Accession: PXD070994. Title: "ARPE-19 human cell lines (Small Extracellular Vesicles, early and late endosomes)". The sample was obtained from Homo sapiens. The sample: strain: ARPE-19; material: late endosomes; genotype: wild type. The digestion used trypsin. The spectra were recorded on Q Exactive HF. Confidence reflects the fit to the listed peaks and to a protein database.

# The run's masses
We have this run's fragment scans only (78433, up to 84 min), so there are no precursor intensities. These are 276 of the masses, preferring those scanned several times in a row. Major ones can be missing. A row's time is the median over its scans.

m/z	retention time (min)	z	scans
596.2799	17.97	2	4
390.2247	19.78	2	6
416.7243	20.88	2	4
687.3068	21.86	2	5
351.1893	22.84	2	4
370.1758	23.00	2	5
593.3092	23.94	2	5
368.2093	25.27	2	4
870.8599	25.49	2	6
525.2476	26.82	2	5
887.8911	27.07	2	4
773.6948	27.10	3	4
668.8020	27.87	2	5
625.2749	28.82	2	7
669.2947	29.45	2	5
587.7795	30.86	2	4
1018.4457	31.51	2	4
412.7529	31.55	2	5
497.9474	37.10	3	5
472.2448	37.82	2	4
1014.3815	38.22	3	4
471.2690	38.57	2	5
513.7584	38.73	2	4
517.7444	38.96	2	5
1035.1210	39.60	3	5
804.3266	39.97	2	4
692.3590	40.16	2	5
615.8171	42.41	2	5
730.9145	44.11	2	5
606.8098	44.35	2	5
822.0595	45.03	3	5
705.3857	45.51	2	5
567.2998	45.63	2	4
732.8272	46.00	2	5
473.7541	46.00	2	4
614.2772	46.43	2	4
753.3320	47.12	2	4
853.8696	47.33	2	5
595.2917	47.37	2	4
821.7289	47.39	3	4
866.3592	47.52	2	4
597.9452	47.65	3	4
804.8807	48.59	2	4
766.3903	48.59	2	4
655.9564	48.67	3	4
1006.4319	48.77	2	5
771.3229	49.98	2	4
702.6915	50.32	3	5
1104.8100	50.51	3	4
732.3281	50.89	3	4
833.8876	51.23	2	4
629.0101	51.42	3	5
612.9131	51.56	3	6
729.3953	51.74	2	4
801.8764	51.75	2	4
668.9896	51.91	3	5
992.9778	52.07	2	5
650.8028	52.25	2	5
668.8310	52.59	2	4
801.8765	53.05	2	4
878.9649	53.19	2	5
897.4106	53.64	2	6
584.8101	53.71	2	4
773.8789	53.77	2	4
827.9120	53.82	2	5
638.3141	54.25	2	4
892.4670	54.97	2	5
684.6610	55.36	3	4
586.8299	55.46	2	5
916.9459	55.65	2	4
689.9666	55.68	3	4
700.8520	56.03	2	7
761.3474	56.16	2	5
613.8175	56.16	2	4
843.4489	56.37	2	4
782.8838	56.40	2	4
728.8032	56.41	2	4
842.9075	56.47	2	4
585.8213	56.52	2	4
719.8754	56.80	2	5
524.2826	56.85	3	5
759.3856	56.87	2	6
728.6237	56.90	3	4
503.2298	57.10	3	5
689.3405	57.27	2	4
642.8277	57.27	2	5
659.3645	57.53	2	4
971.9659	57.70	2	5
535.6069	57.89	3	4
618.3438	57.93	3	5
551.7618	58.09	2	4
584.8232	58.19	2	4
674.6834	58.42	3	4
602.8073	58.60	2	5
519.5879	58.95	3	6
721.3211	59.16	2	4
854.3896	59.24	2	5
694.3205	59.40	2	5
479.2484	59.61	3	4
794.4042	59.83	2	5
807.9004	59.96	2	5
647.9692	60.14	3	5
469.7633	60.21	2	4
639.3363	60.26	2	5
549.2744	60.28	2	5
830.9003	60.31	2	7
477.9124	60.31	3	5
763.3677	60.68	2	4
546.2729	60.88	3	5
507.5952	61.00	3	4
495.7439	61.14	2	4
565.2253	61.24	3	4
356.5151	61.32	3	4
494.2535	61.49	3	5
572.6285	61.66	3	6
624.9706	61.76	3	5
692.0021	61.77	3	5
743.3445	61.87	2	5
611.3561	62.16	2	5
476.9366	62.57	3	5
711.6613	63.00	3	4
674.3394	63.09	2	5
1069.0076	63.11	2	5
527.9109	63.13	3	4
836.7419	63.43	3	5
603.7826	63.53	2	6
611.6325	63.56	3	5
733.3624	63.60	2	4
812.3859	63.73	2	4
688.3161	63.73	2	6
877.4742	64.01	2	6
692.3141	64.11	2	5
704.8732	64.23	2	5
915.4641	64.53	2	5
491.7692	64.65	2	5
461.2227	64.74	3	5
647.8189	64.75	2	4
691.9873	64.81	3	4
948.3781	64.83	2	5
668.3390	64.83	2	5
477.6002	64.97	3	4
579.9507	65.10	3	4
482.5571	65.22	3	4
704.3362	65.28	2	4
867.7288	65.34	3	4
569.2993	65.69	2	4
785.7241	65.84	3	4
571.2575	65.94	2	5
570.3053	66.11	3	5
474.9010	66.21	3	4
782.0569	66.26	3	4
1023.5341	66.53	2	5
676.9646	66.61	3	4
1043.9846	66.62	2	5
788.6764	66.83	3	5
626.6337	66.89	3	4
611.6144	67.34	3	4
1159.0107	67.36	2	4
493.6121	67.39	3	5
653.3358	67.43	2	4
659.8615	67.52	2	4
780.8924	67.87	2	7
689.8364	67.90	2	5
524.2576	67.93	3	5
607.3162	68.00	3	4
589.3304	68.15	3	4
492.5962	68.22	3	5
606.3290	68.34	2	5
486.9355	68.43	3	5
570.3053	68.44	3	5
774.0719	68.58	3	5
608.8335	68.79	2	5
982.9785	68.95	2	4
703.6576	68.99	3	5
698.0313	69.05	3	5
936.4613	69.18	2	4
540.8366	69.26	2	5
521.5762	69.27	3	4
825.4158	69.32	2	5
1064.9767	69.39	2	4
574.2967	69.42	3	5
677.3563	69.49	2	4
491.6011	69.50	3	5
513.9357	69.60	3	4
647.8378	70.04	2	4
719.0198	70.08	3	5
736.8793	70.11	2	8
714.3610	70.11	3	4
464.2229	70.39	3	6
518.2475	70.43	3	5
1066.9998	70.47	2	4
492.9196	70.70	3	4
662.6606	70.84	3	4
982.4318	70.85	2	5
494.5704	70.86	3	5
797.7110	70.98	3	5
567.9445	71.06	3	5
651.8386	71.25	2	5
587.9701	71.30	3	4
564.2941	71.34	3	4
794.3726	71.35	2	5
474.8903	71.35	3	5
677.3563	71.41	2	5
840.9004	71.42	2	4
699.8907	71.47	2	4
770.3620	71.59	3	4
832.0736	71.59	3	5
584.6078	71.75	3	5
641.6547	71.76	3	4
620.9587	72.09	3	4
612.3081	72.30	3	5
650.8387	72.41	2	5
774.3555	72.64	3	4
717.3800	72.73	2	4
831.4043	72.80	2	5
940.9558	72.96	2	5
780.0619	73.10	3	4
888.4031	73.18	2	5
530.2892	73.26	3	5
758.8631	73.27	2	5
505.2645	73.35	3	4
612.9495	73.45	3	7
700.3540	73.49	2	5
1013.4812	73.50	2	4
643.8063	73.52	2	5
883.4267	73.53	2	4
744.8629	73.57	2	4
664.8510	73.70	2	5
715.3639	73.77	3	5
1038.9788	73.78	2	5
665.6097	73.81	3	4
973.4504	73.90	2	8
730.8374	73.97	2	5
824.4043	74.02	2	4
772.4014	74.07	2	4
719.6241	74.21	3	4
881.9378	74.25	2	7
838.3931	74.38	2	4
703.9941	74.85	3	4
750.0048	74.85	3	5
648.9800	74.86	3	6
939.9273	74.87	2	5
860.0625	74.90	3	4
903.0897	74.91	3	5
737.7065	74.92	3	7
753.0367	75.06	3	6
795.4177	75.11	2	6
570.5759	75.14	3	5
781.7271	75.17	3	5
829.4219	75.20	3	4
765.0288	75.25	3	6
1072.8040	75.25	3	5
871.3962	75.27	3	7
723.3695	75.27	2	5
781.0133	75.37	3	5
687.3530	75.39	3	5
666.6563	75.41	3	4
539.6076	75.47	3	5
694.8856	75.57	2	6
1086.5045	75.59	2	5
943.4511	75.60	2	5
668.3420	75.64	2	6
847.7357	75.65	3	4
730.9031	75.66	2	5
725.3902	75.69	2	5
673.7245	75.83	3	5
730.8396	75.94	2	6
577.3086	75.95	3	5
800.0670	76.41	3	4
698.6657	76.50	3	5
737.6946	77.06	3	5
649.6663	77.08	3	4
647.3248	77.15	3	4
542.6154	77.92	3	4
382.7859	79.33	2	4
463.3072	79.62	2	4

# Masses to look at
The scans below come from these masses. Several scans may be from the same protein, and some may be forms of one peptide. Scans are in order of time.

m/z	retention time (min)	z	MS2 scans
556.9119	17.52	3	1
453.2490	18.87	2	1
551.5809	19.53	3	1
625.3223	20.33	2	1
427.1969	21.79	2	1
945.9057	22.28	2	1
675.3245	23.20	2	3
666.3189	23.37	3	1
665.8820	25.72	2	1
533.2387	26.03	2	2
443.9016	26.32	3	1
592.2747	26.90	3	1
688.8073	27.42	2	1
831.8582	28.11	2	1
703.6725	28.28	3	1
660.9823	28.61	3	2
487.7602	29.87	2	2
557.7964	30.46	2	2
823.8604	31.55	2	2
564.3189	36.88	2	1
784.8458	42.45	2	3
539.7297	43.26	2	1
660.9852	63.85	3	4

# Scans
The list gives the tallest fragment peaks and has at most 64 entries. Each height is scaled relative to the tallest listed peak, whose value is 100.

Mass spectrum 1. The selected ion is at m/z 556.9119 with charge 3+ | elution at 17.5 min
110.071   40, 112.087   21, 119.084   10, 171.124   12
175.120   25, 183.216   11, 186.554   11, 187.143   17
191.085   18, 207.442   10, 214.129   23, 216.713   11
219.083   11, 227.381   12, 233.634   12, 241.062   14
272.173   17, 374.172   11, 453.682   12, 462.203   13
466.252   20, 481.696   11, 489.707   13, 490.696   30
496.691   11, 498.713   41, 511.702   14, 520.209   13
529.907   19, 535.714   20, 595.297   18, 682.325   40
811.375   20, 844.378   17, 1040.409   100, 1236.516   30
Top candidate: M[Oxidation]ATLHC[Carbamidomethyl]QESEGHPR
ID confidence: almost certain, 99%
Protein: Junctional adhesion molecule C (JAM3, Q9BX67)
Assignments:
- 175.12: y1
- 272.17: y2
- 466.25: y4
- 233.63: y4++
- 595.30: y5
- 682.33: y6
- 811.38: y7
- 1236.52: y10
- 219.08: b2
- 191.09: a2
- 110.07: imm. H
- 112.09: imm. R-NH3

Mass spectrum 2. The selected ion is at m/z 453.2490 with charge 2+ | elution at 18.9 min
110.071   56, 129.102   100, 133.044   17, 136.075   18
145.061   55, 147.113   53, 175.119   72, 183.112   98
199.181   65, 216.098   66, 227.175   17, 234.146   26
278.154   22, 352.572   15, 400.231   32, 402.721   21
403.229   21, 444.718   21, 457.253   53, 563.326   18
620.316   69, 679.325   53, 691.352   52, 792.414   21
Top candidate: unknown

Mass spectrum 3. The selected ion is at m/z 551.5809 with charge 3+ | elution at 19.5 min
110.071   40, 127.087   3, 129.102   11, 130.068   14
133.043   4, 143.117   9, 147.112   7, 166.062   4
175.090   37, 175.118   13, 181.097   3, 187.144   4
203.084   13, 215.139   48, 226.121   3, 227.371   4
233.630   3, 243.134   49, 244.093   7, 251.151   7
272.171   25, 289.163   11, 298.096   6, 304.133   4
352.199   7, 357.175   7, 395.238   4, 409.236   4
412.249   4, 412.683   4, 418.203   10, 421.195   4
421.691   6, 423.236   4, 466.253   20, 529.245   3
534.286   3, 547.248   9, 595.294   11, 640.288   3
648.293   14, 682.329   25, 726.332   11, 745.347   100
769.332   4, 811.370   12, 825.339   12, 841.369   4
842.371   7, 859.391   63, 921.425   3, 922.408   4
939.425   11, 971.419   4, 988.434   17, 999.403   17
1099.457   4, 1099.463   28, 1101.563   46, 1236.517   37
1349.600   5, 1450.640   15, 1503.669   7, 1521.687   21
Against scan 1, the neutral mass is about 15.99 Da lighter. Recurring here: scan 1's y1, y2, y4, y4++, y5, y6, y7 and y10. Shifted by that mass: that scan's b2 to 203.08.
Top candidate: MATLHC[Carbamidomethyl]QESEGHPR
ID confidence: almost certain, 99%
Protein: Junctional adhesion molecule C (JAM3, Q9BX67)
Assignments:
- 175.12: y1
- 272.17: y2
- 466.25: y4
- 233.63: y4++
- 595.29: y5
- 682.33: y6
- 811.37: y7
- 939.43: y8
- 1099.46: y9
- 1236.52: y10
- 1349.60: y11
- 1450.64: y12
- 1521.69: y13
- 203.08: b2
- 304.13: b3
- 842.37: b7
- 921.43: y8-H2O
- 922.41: y8-NH3
- 1503.67: y13-H2O
- 825.34: b7-NH3
- 412.68: b7-H2O++
- 175.09: a2
- 352.20: internal TLH
- 423.24: internal ATLH
- 110.07: imm. H
- 133.04: imm. C(cam)

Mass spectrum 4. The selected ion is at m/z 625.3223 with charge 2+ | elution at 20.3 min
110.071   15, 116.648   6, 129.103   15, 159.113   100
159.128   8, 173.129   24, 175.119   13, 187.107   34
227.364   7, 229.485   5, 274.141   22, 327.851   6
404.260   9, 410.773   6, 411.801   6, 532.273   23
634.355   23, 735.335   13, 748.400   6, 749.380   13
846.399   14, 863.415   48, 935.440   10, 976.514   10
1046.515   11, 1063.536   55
Top candidate: SVSLNDTETRK
ID confidence: almost certain, 99%
Protein: Vesicle-associated membrane protein-associated protein A (VAPA, Q9P0L0)
Assignments:
- 404.26: y3
- 634.36: y5
- 749.38: y6
- 863.42: y7
- 976.51: y8
- 1063.54: y9
- 532.27: y9++
- 187.11: b2
- 274.14: b3
- 846.40: b8
- 129.10: y1-H2O
- 1046.52: y9-NH3
- 159.11: a2

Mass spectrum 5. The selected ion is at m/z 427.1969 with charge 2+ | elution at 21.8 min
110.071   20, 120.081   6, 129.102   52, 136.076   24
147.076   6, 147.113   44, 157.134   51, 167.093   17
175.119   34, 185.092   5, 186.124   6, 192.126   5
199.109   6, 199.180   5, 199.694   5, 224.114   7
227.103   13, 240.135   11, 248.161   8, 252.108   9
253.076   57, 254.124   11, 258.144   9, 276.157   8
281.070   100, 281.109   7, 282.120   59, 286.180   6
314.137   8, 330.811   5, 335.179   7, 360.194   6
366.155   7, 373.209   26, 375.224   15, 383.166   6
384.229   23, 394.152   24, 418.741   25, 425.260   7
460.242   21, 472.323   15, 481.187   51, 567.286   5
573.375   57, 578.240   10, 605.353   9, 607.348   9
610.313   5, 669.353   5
Top candidate: C[Pyro-carbamidomethyl]HLSPEK
ID confidence: more likely than not, 70%
Protein: Butyrophilin subfamily 2 member A1 (BTN2A1, Q7KYR7) (or a close relative), if the peptide is right
Assignments:
- 147.11: y1
- 276.16: y2
- 373.21: y3
- 460.24: y4
- 281.07: b2
- 394.15: b3
- 481.19: b4
- 578.24: b5
- 129.10: y1-H2O
- 258.14: y2-H2O
- 253.08: a2
- 366.16: a3
- 185.09: internal SP
- 199.11: internal PE-CO
- 227.10: internal PE
- 314.14: internal SPE
- 110.07: imm. H

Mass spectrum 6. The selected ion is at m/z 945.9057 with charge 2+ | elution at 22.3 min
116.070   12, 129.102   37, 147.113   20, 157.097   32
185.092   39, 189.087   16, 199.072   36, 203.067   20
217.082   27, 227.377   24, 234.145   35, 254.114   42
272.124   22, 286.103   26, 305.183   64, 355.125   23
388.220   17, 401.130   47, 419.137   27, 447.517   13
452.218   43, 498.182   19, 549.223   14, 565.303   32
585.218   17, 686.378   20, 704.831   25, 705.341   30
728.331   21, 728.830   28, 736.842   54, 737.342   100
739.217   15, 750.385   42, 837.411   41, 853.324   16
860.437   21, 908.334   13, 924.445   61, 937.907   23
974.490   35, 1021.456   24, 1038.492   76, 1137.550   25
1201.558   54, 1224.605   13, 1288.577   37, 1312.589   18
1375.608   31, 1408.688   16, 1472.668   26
Top candidate: ESSDPSSYNSSGQLM[Oxidation]ASK
ID confidence: almost certain, 99%
Protein: Proteinase-activated receptor 1 (F2R, P25116)
Assignments:
- 147.11: y1
- 234.15: y2
- 305.18: y3
- 452.22: y4
- 565.30: y5
- 750.39: y7
- 837.41: y8
- 924.45: y9
- 1038.49: y10
- 1201.56: y11
- 1288.58: y12
- 1375.61: y13
- 1472.67: y14
- 736.84: y14++
- 217.08: b2
- 419.14: b4
- 853.32: b8
- 129.10: y1-H2O
- 388.22: y4-CH4SO
- 974.49: y10-CH4SO
- 1021.46: y10-NH3
- 1137.55: y11-CH4SO
- 728.33: y14-NH3++
- 199.07: b2-H2O
- 286.10: b3-H2O
- 401.13: b4-H2O
- 498.18: b5-H2O
- 585.22: b6-H2O
- 189.09: a2
- 157.10: internal PS-CO
- 185.09: internal PS
- 203.07: internal SD
- 254.11: internal PSS-H2O
- 272.12: internal PSS
- 728.83: y14-NH3++ iso1

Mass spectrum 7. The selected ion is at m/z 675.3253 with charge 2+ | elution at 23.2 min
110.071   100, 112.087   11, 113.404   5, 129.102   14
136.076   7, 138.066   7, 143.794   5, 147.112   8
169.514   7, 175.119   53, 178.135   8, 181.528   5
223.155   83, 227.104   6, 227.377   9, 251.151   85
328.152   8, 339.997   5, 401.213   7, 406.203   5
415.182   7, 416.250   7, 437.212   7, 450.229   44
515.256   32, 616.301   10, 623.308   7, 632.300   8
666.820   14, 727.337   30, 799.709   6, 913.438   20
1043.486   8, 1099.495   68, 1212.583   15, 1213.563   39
Top candidate: HLGESVPDNPER
ID confidence: almost certain, 99%
Protein: Butyrophilin subfamily 2 member A1 (BTN2A1, Q7KYR7)
Assignments:
- 175.12: y1
- 401.21: y3
- 515.26: y4
- 727.34: y6
- 913.44: y8
- 1099.50: y10
- 1212.58: y11
- 251.15: b2
- 437.21: b4
- 623.31: b6
- 223.16: a2
- 666.82: parent-NH3++
- 227.10: internal PE
- 110.07: imm. H
- 112.09: imm. R-NH3

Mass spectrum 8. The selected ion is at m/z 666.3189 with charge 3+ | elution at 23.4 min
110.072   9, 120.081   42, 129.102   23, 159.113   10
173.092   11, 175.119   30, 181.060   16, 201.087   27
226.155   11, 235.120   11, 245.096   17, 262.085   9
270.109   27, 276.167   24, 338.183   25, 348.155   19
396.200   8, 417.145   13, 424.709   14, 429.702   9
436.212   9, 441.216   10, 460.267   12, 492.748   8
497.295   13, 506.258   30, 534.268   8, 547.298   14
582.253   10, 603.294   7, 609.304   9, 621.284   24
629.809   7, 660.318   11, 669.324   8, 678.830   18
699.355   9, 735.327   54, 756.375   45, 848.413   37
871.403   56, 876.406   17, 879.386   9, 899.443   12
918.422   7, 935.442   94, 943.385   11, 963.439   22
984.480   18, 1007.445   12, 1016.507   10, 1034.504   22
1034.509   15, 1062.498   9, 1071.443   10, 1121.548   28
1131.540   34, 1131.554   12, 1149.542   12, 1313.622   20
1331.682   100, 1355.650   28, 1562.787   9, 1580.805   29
Top candidate: DGPM[Oxidation]PKPHSVSLNDTETR
ID confidence: almost certain, 98%
Protein: Vesicle-associated membrane protein-associated protein A (VAPA, Q9P0L0)
Assignments:
- 175.12: y1
- 276.17: y2
- 506.26: y4
- 621.28: y5
- 735.33: y6
- 848.41: y7
- 424.71: y7++
- 935.44: y8
- 1034.51: y9
- 1121.55: y10
- 629.81: y11++
- 1355.65: y12
- 1580.81: y14
- 270.11: b3
- 417.15: b4
- 876.41: b8
- 963.44: b9
- 1062.50: b10
- 1149.54: b11
- 918.42: y8-NH3
- 1016.51: y9-H2O
- 669.32: y12-H2O++
- 1562.79: y14-H2O
- 429.70: b8-H2O++
- 899.44: b9-CH4SO
- 1131.54: b11-H2O
- 660.32: parent-H2O+++
- 226.16: internal PK
- 235.12: internal PH
- 245.10: internal PM[Oxidation]
- 460.27: internal PKPH
- 547.30: internal PKPHS
- 110.07: imm. H

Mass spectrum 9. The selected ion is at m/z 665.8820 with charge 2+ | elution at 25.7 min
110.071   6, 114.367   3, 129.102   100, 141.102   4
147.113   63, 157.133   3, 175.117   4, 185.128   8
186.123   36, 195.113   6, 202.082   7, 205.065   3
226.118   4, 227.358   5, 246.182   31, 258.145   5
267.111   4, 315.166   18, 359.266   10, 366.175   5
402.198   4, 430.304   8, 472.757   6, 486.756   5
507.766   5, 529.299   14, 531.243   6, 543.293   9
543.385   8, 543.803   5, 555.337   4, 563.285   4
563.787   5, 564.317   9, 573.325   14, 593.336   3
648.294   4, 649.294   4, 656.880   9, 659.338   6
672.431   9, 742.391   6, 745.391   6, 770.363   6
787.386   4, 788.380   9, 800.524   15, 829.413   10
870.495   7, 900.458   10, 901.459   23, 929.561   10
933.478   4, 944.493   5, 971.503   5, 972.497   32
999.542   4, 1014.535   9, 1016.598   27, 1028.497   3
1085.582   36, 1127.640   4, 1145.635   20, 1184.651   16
Top candidate: GKESEKELALVK
ID confidence: almost certain, 99%
Protein: Cation-dependent mannose-6-phosphate receptor (M6PR, P20645)
Assignments:
- 147.11: y1
- 246.18: y2
- 359.27: y3
- 430.30: y4
- 543.39: y5
- 672.43: y6
- 800.52: y7
- 929.56: y8
- 1016.60: y9
- 1145.64: y10
- 573.33: y10++
- 186.12: b2
- 315.17: b3
- 402.20: b4
- 531.24: b5
- 659.34: b6
- 788.38: b7
- 901.46: b8
- 972.50: b9
- 486.76: b9++
- 1085.58: b10
- 543.29: b10++
- 1184.65: b11
- 129.10: y1-H2O
- 1127.64: y10-H2O
- 564.32: y10-H2O++
- 770.36: b7-H2O
- 656.88: parent-H2O++
- 157.13: internal LA-CO
- 185.13: internal LA
- 258.15: internal KE

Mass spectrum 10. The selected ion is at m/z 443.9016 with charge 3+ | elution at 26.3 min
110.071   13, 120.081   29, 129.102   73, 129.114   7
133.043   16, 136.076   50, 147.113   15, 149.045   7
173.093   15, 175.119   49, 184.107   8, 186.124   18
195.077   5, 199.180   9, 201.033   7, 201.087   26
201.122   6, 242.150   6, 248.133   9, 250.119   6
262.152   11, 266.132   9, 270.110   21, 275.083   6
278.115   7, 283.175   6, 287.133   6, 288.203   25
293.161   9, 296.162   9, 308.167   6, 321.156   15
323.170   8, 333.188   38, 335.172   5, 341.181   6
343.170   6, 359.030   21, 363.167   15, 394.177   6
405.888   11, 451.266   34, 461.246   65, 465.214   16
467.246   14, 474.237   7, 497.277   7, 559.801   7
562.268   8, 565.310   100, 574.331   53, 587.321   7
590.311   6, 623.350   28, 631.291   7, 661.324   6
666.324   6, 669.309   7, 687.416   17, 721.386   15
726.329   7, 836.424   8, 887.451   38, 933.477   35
Top candidate: NPGKPDGVNYIR
ID confidence: almost certain, 99%
Protein: Junctional adhesion molecule C (JAM3, Q9BX67)
Assignments:
- 175.12: y1
- 288.20: y2
- 451.27: y3
- 565.31: y4
- 836.42: y7
- 933.48: y8
- 467.25: y8++
- 559.80: y10++
- 405.89: y11+++
- 666.32: b7
- 195.08: b2-NH3
- 184.11: a2
- 270.11: internal PDG
- 283.18: internal PGK
- 341.18: internal KPD
- 129.11: imm. R
- 136.08: imm. Y
Probable co-eluting peptide: EALLQASR, charge 2, m/z 444.25; its peaks: b2 201.09, y2 262.15, y3 333.19, y4 461.25, y5 574.33, y6 687.42

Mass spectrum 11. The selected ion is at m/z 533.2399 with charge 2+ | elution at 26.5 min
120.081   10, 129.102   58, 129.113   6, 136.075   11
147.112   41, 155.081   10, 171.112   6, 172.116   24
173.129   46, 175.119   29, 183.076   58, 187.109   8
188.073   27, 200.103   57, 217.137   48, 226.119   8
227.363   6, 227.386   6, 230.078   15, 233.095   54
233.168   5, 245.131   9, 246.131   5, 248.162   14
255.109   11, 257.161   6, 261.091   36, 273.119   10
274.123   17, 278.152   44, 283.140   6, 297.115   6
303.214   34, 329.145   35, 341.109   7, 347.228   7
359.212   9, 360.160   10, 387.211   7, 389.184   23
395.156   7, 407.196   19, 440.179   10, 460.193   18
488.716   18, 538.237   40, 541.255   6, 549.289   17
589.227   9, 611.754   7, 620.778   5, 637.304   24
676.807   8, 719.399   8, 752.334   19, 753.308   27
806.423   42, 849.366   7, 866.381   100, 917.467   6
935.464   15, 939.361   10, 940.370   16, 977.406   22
Top candidate: AQNDVMEMK
ID confidence: almost certain, 99%
Protein: B-cell receptor-associated protein 29 (BCAP29, Q9UHQ4)
Assignments:
- 147.11: y1
- 278.15: y2
- 407.20: y3
- 538.24: y4
- 637.30: y5
- 752.33: y6
- 866.38: y7
- 200.10: b2
- 129.10: y1-H2O
- 389.18: y3-H2O
- 977.41: y8-NH3
- 488.72: y8-H2O++
- 183.08: b2-NH3
- 297.12: b3-NH3
- 329.15: internal NDV
- 360.16: internal VME

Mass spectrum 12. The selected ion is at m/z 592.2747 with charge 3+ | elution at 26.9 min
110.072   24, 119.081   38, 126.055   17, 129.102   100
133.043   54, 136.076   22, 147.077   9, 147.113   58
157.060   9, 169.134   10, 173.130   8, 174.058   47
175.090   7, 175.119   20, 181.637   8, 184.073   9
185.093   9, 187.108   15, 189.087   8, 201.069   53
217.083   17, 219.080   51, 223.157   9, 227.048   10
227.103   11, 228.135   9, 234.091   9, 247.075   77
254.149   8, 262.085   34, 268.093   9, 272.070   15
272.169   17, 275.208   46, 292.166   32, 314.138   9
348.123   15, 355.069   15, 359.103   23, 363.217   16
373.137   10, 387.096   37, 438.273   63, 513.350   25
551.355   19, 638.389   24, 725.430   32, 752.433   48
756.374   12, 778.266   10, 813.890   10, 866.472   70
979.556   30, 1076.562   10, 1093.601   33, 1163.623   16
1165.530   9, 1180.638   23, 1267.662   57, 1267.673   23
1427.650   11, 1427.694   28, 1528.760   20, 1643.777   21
Top candidate: MDTC[Carbamidomethyl]SSNLNNSIYKK
ID confidence: almost certain, 99%
Protein: Proteinase-activated receptor 1 (F2R, P25116)
Assignments:
- 147.11: y1
- 275.21: y2
- 438.27: y3
- 551.36: y4
- 638.39: y5
- 752.43: y6
- 866.47: y7
- 979.56: y8
- 1093.60: y9
- 1180.64: y10
- 1267.66: y11
- 1427.69: y12
- 1528.76: y13
- 1643.78: y14
- 247.08: b2
- 348.12: b3
- 129.10: y1-H2O
- 1076.56: y9-NH3
- 1163.62: y10-NH3
- 756.37: y13-NH3++
- 219.08: a2
- 189.09: internal DT-CO
- 217.08: internal DT
- 228.14: internal NL
- 234.09: internal TC[Carbamidomethyl]-CO
- 262.09: internal TC[Carbamidomethyl]
- 292.17: internal YK
- 133.04: imm. C(cam)
- 136.08: imm. Y

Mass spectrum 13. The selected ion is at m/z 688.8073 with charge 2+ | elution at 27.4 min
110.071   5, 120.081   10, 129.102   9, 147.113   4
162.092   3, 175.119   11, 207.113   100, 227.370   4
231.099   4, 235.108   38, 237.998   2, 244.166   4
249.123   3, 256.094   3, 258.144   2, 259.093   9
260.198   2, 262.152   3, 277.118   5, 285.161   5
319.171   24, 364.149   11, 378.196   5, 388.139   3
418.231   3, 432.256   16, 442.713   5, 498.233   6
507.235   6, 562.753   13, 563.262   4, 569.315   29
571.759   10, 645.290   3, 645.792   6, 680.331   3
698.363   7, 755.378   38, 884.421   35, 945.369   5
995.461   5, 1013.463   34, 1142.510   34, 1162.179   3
Top candidate: SFEEEGEHLGSR
ID confidence: almost certain, 99%
Protein: Oxysterol-binding protein-related protein 1 (OSBPL1A, Q9BXW6)
Assignments:
- 175.12: y1
- 262.15: y2
- 319.17: y3
- 432.26: y4
- 569.32: y5
- 698.36: y6
- 755.38: y7
- 378.20: y7++
- 884.42: y8
- 442.71: y8++
- 1013.46: y9
- 507.24: y9++
- 1142.51: y10
- 571.76: y10++
- 645.29: y11++
- 235.11: b2
- 364.15: b3
- 945.37: b8
- 995.46: y9-H2O
- 498.23: y9-H2O++
- 562.75: y10-H2O++
- 207.11: a2
- 231.10: internal EE-CO
- 249.12: internal FE-CO
- 258.14: internal LGS
- 259.09: internal EE
- 277.12: internal FE
- 110.07: imm. H
- 120.08: imm. F

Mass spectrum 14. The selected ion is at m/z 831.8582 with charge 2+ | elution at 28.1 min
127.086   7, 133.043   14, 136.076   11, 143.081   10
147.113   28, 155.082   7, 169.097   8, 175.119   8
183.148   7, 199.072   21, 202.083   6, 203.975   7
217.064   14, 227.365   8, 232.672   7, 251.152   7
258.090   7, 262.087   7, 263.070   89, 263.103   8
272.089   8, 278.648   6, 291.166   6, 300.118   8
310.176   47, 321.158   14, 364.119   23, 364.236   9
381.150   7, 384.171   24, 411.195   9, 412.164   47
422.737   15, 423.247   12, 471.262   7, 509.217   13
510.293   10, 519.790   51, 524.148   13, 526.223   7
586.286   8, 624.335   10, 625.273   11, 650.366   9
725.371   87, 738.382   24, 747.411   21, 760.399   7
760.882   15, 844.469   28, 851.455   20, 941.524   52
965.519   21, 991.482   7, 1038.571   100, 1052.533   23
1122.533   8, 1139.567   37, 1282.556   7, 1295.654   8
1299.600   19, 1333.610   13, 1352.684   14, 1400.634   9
Top candidate: M[Oxidation]DTC[Carbamidomethyl]SSNLNNSIYK
ID confidence: almost certain, 99%
Protein: Proteinase-activated receptor 1 (F2R, P25116)
Assignments:
- 147.11: y1
- 310.18: y2
- 510.29: y4
- 624.34: y5
- 738.38: y6
- 851.46: y7
- 1052.53: y9
- 1139.57: y10
- 1299.60: y11
- 1400.63: y12
- 263.07: b2
- 364.12: b3
- 524.15: b4
- 1122.53: y10-NH3
- 199.07: b2-CH4SO
- 300.12: b3-CH4SO
- 133.04: imm. C(cam)
- 136.08: imm. Y

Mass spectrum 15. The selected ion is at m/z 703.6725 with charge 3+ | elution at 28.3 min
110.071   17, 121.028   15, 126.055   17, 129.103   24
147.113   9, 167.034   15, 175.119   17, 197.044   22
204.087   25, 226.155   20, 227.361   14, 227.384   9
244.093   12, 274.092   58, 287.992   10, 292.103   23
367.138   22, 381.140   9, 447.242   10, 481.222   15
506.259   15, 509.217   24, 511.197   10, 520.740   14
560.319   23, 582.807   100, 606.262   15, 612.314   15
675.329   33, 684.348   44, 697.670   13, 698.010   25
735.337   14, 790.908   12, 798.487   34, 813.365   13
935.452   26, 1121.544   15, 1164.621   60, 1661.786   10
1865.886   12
Against scan 8, this peptide measures about 112.06 Da heavier. Recurring here: scan 8's y1, y4, y6, y8 and y10.
Top candidate: QDGPMPKPHSVSLNDTETR
ID confidence: highly likely, 90%
Protein: Vesicle-associated membrane protein-associated protein A (VAPA, Q9P0L0)
Assignments:
- 175.12: y1
- 506.26: y4
- 735.34: y6
- 935.45: y8
- 1121.54: y10
- 790.91: y14++
- 244.09: b2
- 381.14: b4-NH3
- 511.20: b5-H2O
- 697.67: parent-H2O+++
- 110.07: imm. H
- 698.01: parent-H2O+++ iso1

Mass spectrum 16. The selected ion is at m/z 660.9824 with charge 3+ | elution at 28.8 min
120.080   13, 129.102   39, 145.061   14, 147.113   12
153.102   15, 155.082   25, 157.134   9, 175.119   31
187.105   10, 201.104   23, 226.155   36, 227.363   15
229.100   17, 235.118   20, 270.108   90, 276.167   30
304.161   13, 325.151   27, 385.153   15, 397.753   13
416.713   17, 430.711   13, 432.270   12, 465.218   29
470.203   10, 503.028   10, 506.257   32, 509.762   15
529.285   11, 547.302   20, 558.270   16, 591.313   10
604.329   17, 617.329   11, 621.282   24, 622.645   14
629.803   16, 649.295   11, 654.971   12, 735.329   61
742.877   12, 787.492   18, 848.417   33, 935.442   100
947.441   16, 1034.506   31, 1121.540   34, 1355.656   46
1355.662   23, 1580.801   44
Relative to scan 8, this peptide measures about 16.01 Da lighter. Recurring here: scan 8's y6, y7, y8, y9, y10, y11++, y12 and y14. Shifted by that mass: scan 8's b9 to 947.44.
Top candidate: DGPMPKPHSVSLNDTETR
ID confidence: highly likely, 90%
Protein: Vesicle-associated membrane protein-associated protein A (VAPA, Q9P0L0)
Assignments:
- 175.12: y1
- 276.17: y2
- 506.26: y4
- 621.28: y5
- 735.33: y6
- 848.42: y7
- 935.44: y8
- 1034.51: y9
- 1121.54: y10
- 629.80: y11++
- 1355.66: y12
- 1580.80: y14
- 622.65: y17+++
- 270.11: b3
- 430.71: b8++
- 947.44: b9
- 465.22: b9-H2O++
- 558.27: b11-H2O++
- 145.06: a2
- 155.08: internal GP
- 201.10: internal PM-CO
- 226.16: internal PK
- 229.10: internal PM
- 235.12: internal PH
- 547.30: internal PKPHS

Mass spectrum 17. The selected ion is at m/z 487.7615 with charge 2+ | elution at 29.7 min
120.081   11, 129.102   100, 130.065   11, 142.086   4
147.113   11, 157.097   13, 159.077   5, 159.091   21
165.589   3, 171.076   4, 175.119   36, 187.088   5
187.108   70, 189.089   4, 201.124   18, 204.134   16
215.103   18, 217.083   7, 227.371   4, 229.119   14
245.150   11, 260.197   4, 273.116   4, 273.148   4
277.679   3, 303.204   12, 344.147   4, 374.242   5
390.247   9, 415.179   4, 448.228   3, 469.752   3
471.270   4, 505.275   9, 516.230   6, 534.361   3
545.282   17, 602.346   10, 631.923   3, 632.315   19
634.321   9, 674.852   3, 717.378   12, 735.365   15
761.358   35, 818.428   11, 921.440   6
Top candidate: GVTDLDAVGK
ID confidence: almost certain, 99%
Protein: Carboxyl-terminal PDZ ligand of neuronal nitric oxide synthase protein (NOS1AP, O75052)
Assignments:
- 147.11: y1
- 204.13: y2
- 303.20: y3
- 374.24: y4
- 602.35: y6
- 717.38: y7
- 818.43: y8
- 157.10: b2
- 187.11: y2-NH3
- 129.10: a2
- 189.09: internal TD-CO
- 201.12: internal VT
- 217.08: internal TD
- 229.12: internal DL
- 344.15: internal DLD
Probable co-eluting peptide: IKDIAWTEDSKR, charge 3, m/z 487.93; its peaks: y1 175.12, y3 390.25, y4 505.28, y5 634.32, y6 735.37, y7 921.44

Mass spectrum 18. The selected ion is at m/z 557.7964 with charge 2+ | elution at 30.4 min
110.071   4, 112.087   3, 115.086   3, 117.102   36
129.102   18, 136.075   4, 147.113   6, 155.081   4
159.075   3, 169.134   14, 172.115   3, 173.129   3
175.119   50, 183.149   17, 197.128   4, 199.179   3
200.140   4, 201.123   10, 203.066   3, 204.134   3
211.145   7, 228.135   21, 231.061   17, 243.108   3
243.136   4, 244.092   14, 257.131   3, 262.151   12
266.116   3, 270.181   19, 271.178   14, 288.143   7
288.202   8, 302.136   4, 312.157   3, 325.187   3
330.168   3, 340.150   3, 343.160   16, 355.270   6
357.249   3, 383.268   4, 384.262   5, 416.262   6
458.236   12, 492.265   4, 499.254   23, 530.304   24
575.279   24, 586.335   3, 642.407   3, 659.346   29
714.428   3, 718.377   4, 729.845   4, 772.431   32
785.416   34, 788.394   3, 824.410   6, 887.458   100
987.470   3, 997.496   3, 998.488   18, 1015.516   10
Top candidate: VQDLENQLR
ID confidence: almost certain, 99%
Protein: PTB domain-containing engulfment adapter protein 1 (GULP1, Q9UBP9)
Assignments:
- 175.12: y1
- 288.20: y2
- 416.26: y3
- 530.30: y4
- 659.35: y5
- 772.43: y6
- 887.46: y7
- 1015.52: y8
- 228.14: b2
- 343.16: b3
- 271.18: y2-NH3
- 998.49: y8-NH3
- 499.25: y8-H2O++
- 200.14: a2
- 243.11: internal NQ
- 244.09: internal QD
- 112.09: imm. R-NH3

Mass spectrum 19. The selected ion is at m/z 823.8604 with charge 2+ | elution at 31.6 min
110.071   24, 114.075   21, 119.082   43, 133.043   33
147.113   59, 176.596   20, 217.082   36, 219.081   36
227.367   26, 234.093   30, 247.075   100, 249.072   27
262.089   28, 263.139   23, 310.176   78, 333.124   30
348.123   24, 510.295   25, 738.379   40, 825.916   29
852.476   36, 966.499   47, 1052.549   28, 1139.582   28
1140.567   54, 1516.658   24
Compared with scan 14, this peptide measures about 16.00 Da lighter. Shared peaks include that scan's y1, y2, y4, y6, y9 and y10. Shifted by that mass: scan 14's b2 to 247.08, b3 to 348.12.
Top candidate: MDTC[Carbamidomethyl]SSNLNNSIYK
ID confidence: almost certain, 99%
Protein: Proteinase-activated receptor 1 (F2R, P25116)
Assignments:
- 147.11: y1
- 310.18: y2
- 510.30: y4
- 738.38: y6
- 1052.55: y9
- 1139.58: y10
- 247.08: b2
- 348.12: b3
- 219.08: a2
- 217.08: internal DT
- 234.09: internal TC[Carbamidomethyl]-CO
- 262.09: internal TC[Carbamidomethyl]
- 133.04: imm. C(cam)

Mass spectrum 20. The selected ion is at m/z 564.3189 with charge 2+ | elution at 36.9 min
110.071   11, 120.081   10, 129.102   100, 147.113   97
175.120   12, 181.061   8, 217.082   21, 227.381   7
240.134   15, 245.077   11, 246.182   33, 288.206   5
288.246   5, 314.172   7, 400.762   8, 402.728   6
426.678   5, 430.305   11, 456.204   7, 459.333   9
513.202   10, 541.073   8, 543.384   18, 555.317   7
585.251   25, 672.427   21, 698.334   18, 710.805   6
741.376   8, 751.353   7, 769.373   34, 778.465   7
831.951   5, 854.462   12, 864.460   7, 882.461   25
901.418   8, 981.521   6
Top candidate: ESE[Dehydrated]KELALVK
ID confidence: less likely, 35%
Runners-up: E[Dehydrated]SEKELALVK, less likely, 25%; ES[Dehydrated]EKELALVK, less likely, 25%
Localization is not certain.
Protein: Cation-dependent mannose-6-phosphate receptor (M6PR, P20645)
Assignments (first sequence):
- 147.11: y1
- 246.18: y2
- 430.31: y4
- 543.38: y5
- 672.43: y6
- 400.76: y7++
- 217.08: b2
- 456.20: b4
- 585.25: b5
- 698.33: b6
- 769.37: b7
- 882.46: b8
- 981.52: b9
- 129.10: y1-H2O
- 751.35: b7-H2O
- 741.38: a7
- 854.46: a8
- 555.32: parent-H2O++
- 240.13: internal E[Dehydrated]K
- 314.17: internal ELA

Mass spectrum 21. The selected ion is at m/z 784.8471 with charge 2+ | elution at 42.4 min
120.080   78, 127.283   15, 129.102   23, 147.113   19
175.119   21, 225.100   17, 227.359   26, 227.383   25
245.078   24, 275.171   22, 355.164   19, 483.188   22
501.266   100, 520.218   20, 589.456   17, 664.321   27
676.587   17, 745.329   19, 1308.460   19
Top candidate: no confident match

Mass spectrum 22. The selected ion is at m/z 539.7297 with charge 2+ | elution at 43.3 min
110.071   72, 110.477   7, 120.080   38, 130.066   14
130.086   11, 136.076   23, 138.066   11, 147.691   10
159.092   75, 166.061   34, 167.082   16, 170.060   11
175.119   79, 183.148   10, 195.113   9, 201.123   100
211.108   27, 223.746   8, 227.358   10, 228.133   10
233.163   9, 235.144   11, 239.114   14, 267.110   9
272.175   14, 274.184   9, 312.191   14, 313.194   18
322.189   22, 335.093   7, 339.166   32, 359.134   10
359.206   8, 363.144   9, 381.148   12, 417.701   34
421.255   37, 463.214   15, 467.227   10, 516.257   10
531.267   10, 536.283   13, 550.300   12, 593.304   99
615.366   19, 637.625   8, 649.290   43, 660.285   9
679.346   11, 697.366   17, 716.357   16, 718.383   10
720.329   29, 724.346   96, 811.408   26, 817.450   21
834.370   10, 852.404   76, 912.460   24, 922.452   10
Top candidate: GDWAWC[Carbamidomethyl]QR
ID confidence: highly likely, 95%
Protein: Palmitoyltransferase ZDHHC4 (ZDHHC4, Q9NPG8)
Assignments:
- 175.12: y1
- 463.21: y3
- 649.29: y4
- 720.33: y5
- 359.13: b3
- 159.09: imm. W

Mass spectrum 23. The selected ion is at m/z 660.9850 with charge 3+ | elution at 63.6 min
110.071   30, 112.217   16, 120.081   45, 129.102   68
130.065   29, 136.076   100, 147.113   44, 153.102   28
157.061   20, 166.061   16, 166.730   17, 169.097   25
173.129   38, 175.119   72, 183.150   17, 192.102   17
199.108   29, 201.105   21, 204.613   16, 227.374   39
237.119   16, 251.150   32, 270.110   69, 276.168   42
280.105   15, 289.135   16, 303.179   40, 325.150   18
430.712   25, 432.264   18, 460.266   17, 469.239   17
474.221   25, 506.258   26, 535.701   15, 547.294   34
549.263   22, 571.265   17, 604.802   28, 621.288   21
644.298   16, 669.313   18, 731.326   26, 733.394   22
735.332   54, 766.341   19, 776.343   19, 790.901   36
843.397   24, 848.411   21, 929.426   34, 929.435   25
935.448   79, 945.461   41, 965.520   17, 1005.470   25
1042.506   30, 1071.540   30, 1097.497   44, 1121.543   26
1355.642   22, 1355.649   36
The same precursor as scan 16, but 35 min later. Recurring here: scan 16's y2, y4, y5, y6, y7, y8, y10 and y12.
Top candidate: DGPMPKPHSVSLNDTETR
ID confidence: almost certain, 99%
Protein: Vesicle-associated membrane protein-associated protein A (VAPA, Q9P0L0)
Assignments:
- 175.12: y1
- 276.17: y2
- 506.26: y4
- 621.29: y5
- 735.33: y6
- 848.41: y7
- 935.45: y8
- 1121.54: y10
- 1355.65: y12
- 790.90: y14++
- 270.11: b3
- 430.71: b8++
- 474.22: b9++
- 843.40: b8-NH3
- 929.43: b9-H2O
- 460.27: internal PKPH
- 110.07: imm. H

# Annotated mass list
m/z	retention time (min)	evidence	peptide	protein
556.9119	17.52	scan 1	M[Oxidation]ATLHC[Carbamidomethyl]QESEGHPR	JAM3
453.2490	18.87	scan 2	unknown	-
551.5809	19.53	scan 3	MATLHC[Carbamidomethyl]QESEGHPR	JAM3
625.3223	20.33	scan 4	SVSLNDTETRK	VAPA
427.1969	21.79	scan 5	C[Pyro-carbamidomethyl]HLSPEK (uncertain)	BTN2A1 (or a close relative), if the peptide is right
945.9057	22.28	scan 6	ESSDPSSYNSSGQLM[Oxidation]ASK	F2R
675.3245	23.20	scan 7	HLGESVPDNPER	BTN2A1
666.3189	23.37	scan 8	DGPM[Oxidation]PKPHSVSLNDTETR	VAPA
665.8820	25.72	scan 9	GKESEKELALVK	M6PR
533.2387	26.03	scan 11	AQNDVMEMK	BCAP29
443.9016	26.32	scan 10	NPGKPDGVNYIR	JAM3
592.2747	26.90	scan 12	MDTC[Carbamidomethyl]SSNLNNSIYKK	F2R
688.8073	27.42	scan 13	SFEEEGEHLGSR	OSBPL1A
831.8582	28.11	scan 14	M[Oxidation]DTC[Carbamidomethyl]SSNLNNSIYK	F2R
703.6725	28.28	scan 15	QDGPMPKPHSVSLNDTETR	VAPA
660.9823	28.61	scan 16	DGPMPKPHSVSLNDTETR	VAPA
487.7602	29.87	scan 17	GVTDLDAVGK	NOS1AP
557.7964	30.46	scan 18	VQDLENQLR	GULP1
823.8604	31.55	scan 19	MDTC[Carbamidomethyl]SSNLNNSIYK	F2R
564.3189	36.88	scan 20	ESE[Dehydrated]KELALVK (site uncertain)	M6PR
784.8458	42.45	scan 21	unknown	-
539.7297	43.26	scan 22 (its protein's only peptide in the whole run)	GDWAWC[Carbamidomethyl]QR	ZDHHC4 (rests on one peptide)
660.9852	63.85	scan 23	DGPMPKPHSVSLNDTETR	VAPA

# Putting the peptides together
- Scans 1, 3 and 10: 2 peptides of Junctional adhesion molecule C (JAM3, Q9BX67). These scans cover residues 155-168 and 284-295 of its 310 residues.
- Scans 4, 8, 15, 16 and 23: 3 peptides of Vesicle-associated membrane protein-associated protein A (VAPA, Q9P0L0). These scans cover residues 155-174 of its 249 residues.
- Scans 6, 12, 14 and 19: 3 peptides of Proteinase-activated receptor 1 (F2R, P25116). These scans cover residues 390-422 of its 425 residues.
- Scans 9 and 20: 2 peptides of Cation-dependent mannose-6-phosphate receptor (M6PR, P20645). These scans cover residues 39-50 of its 277 residues.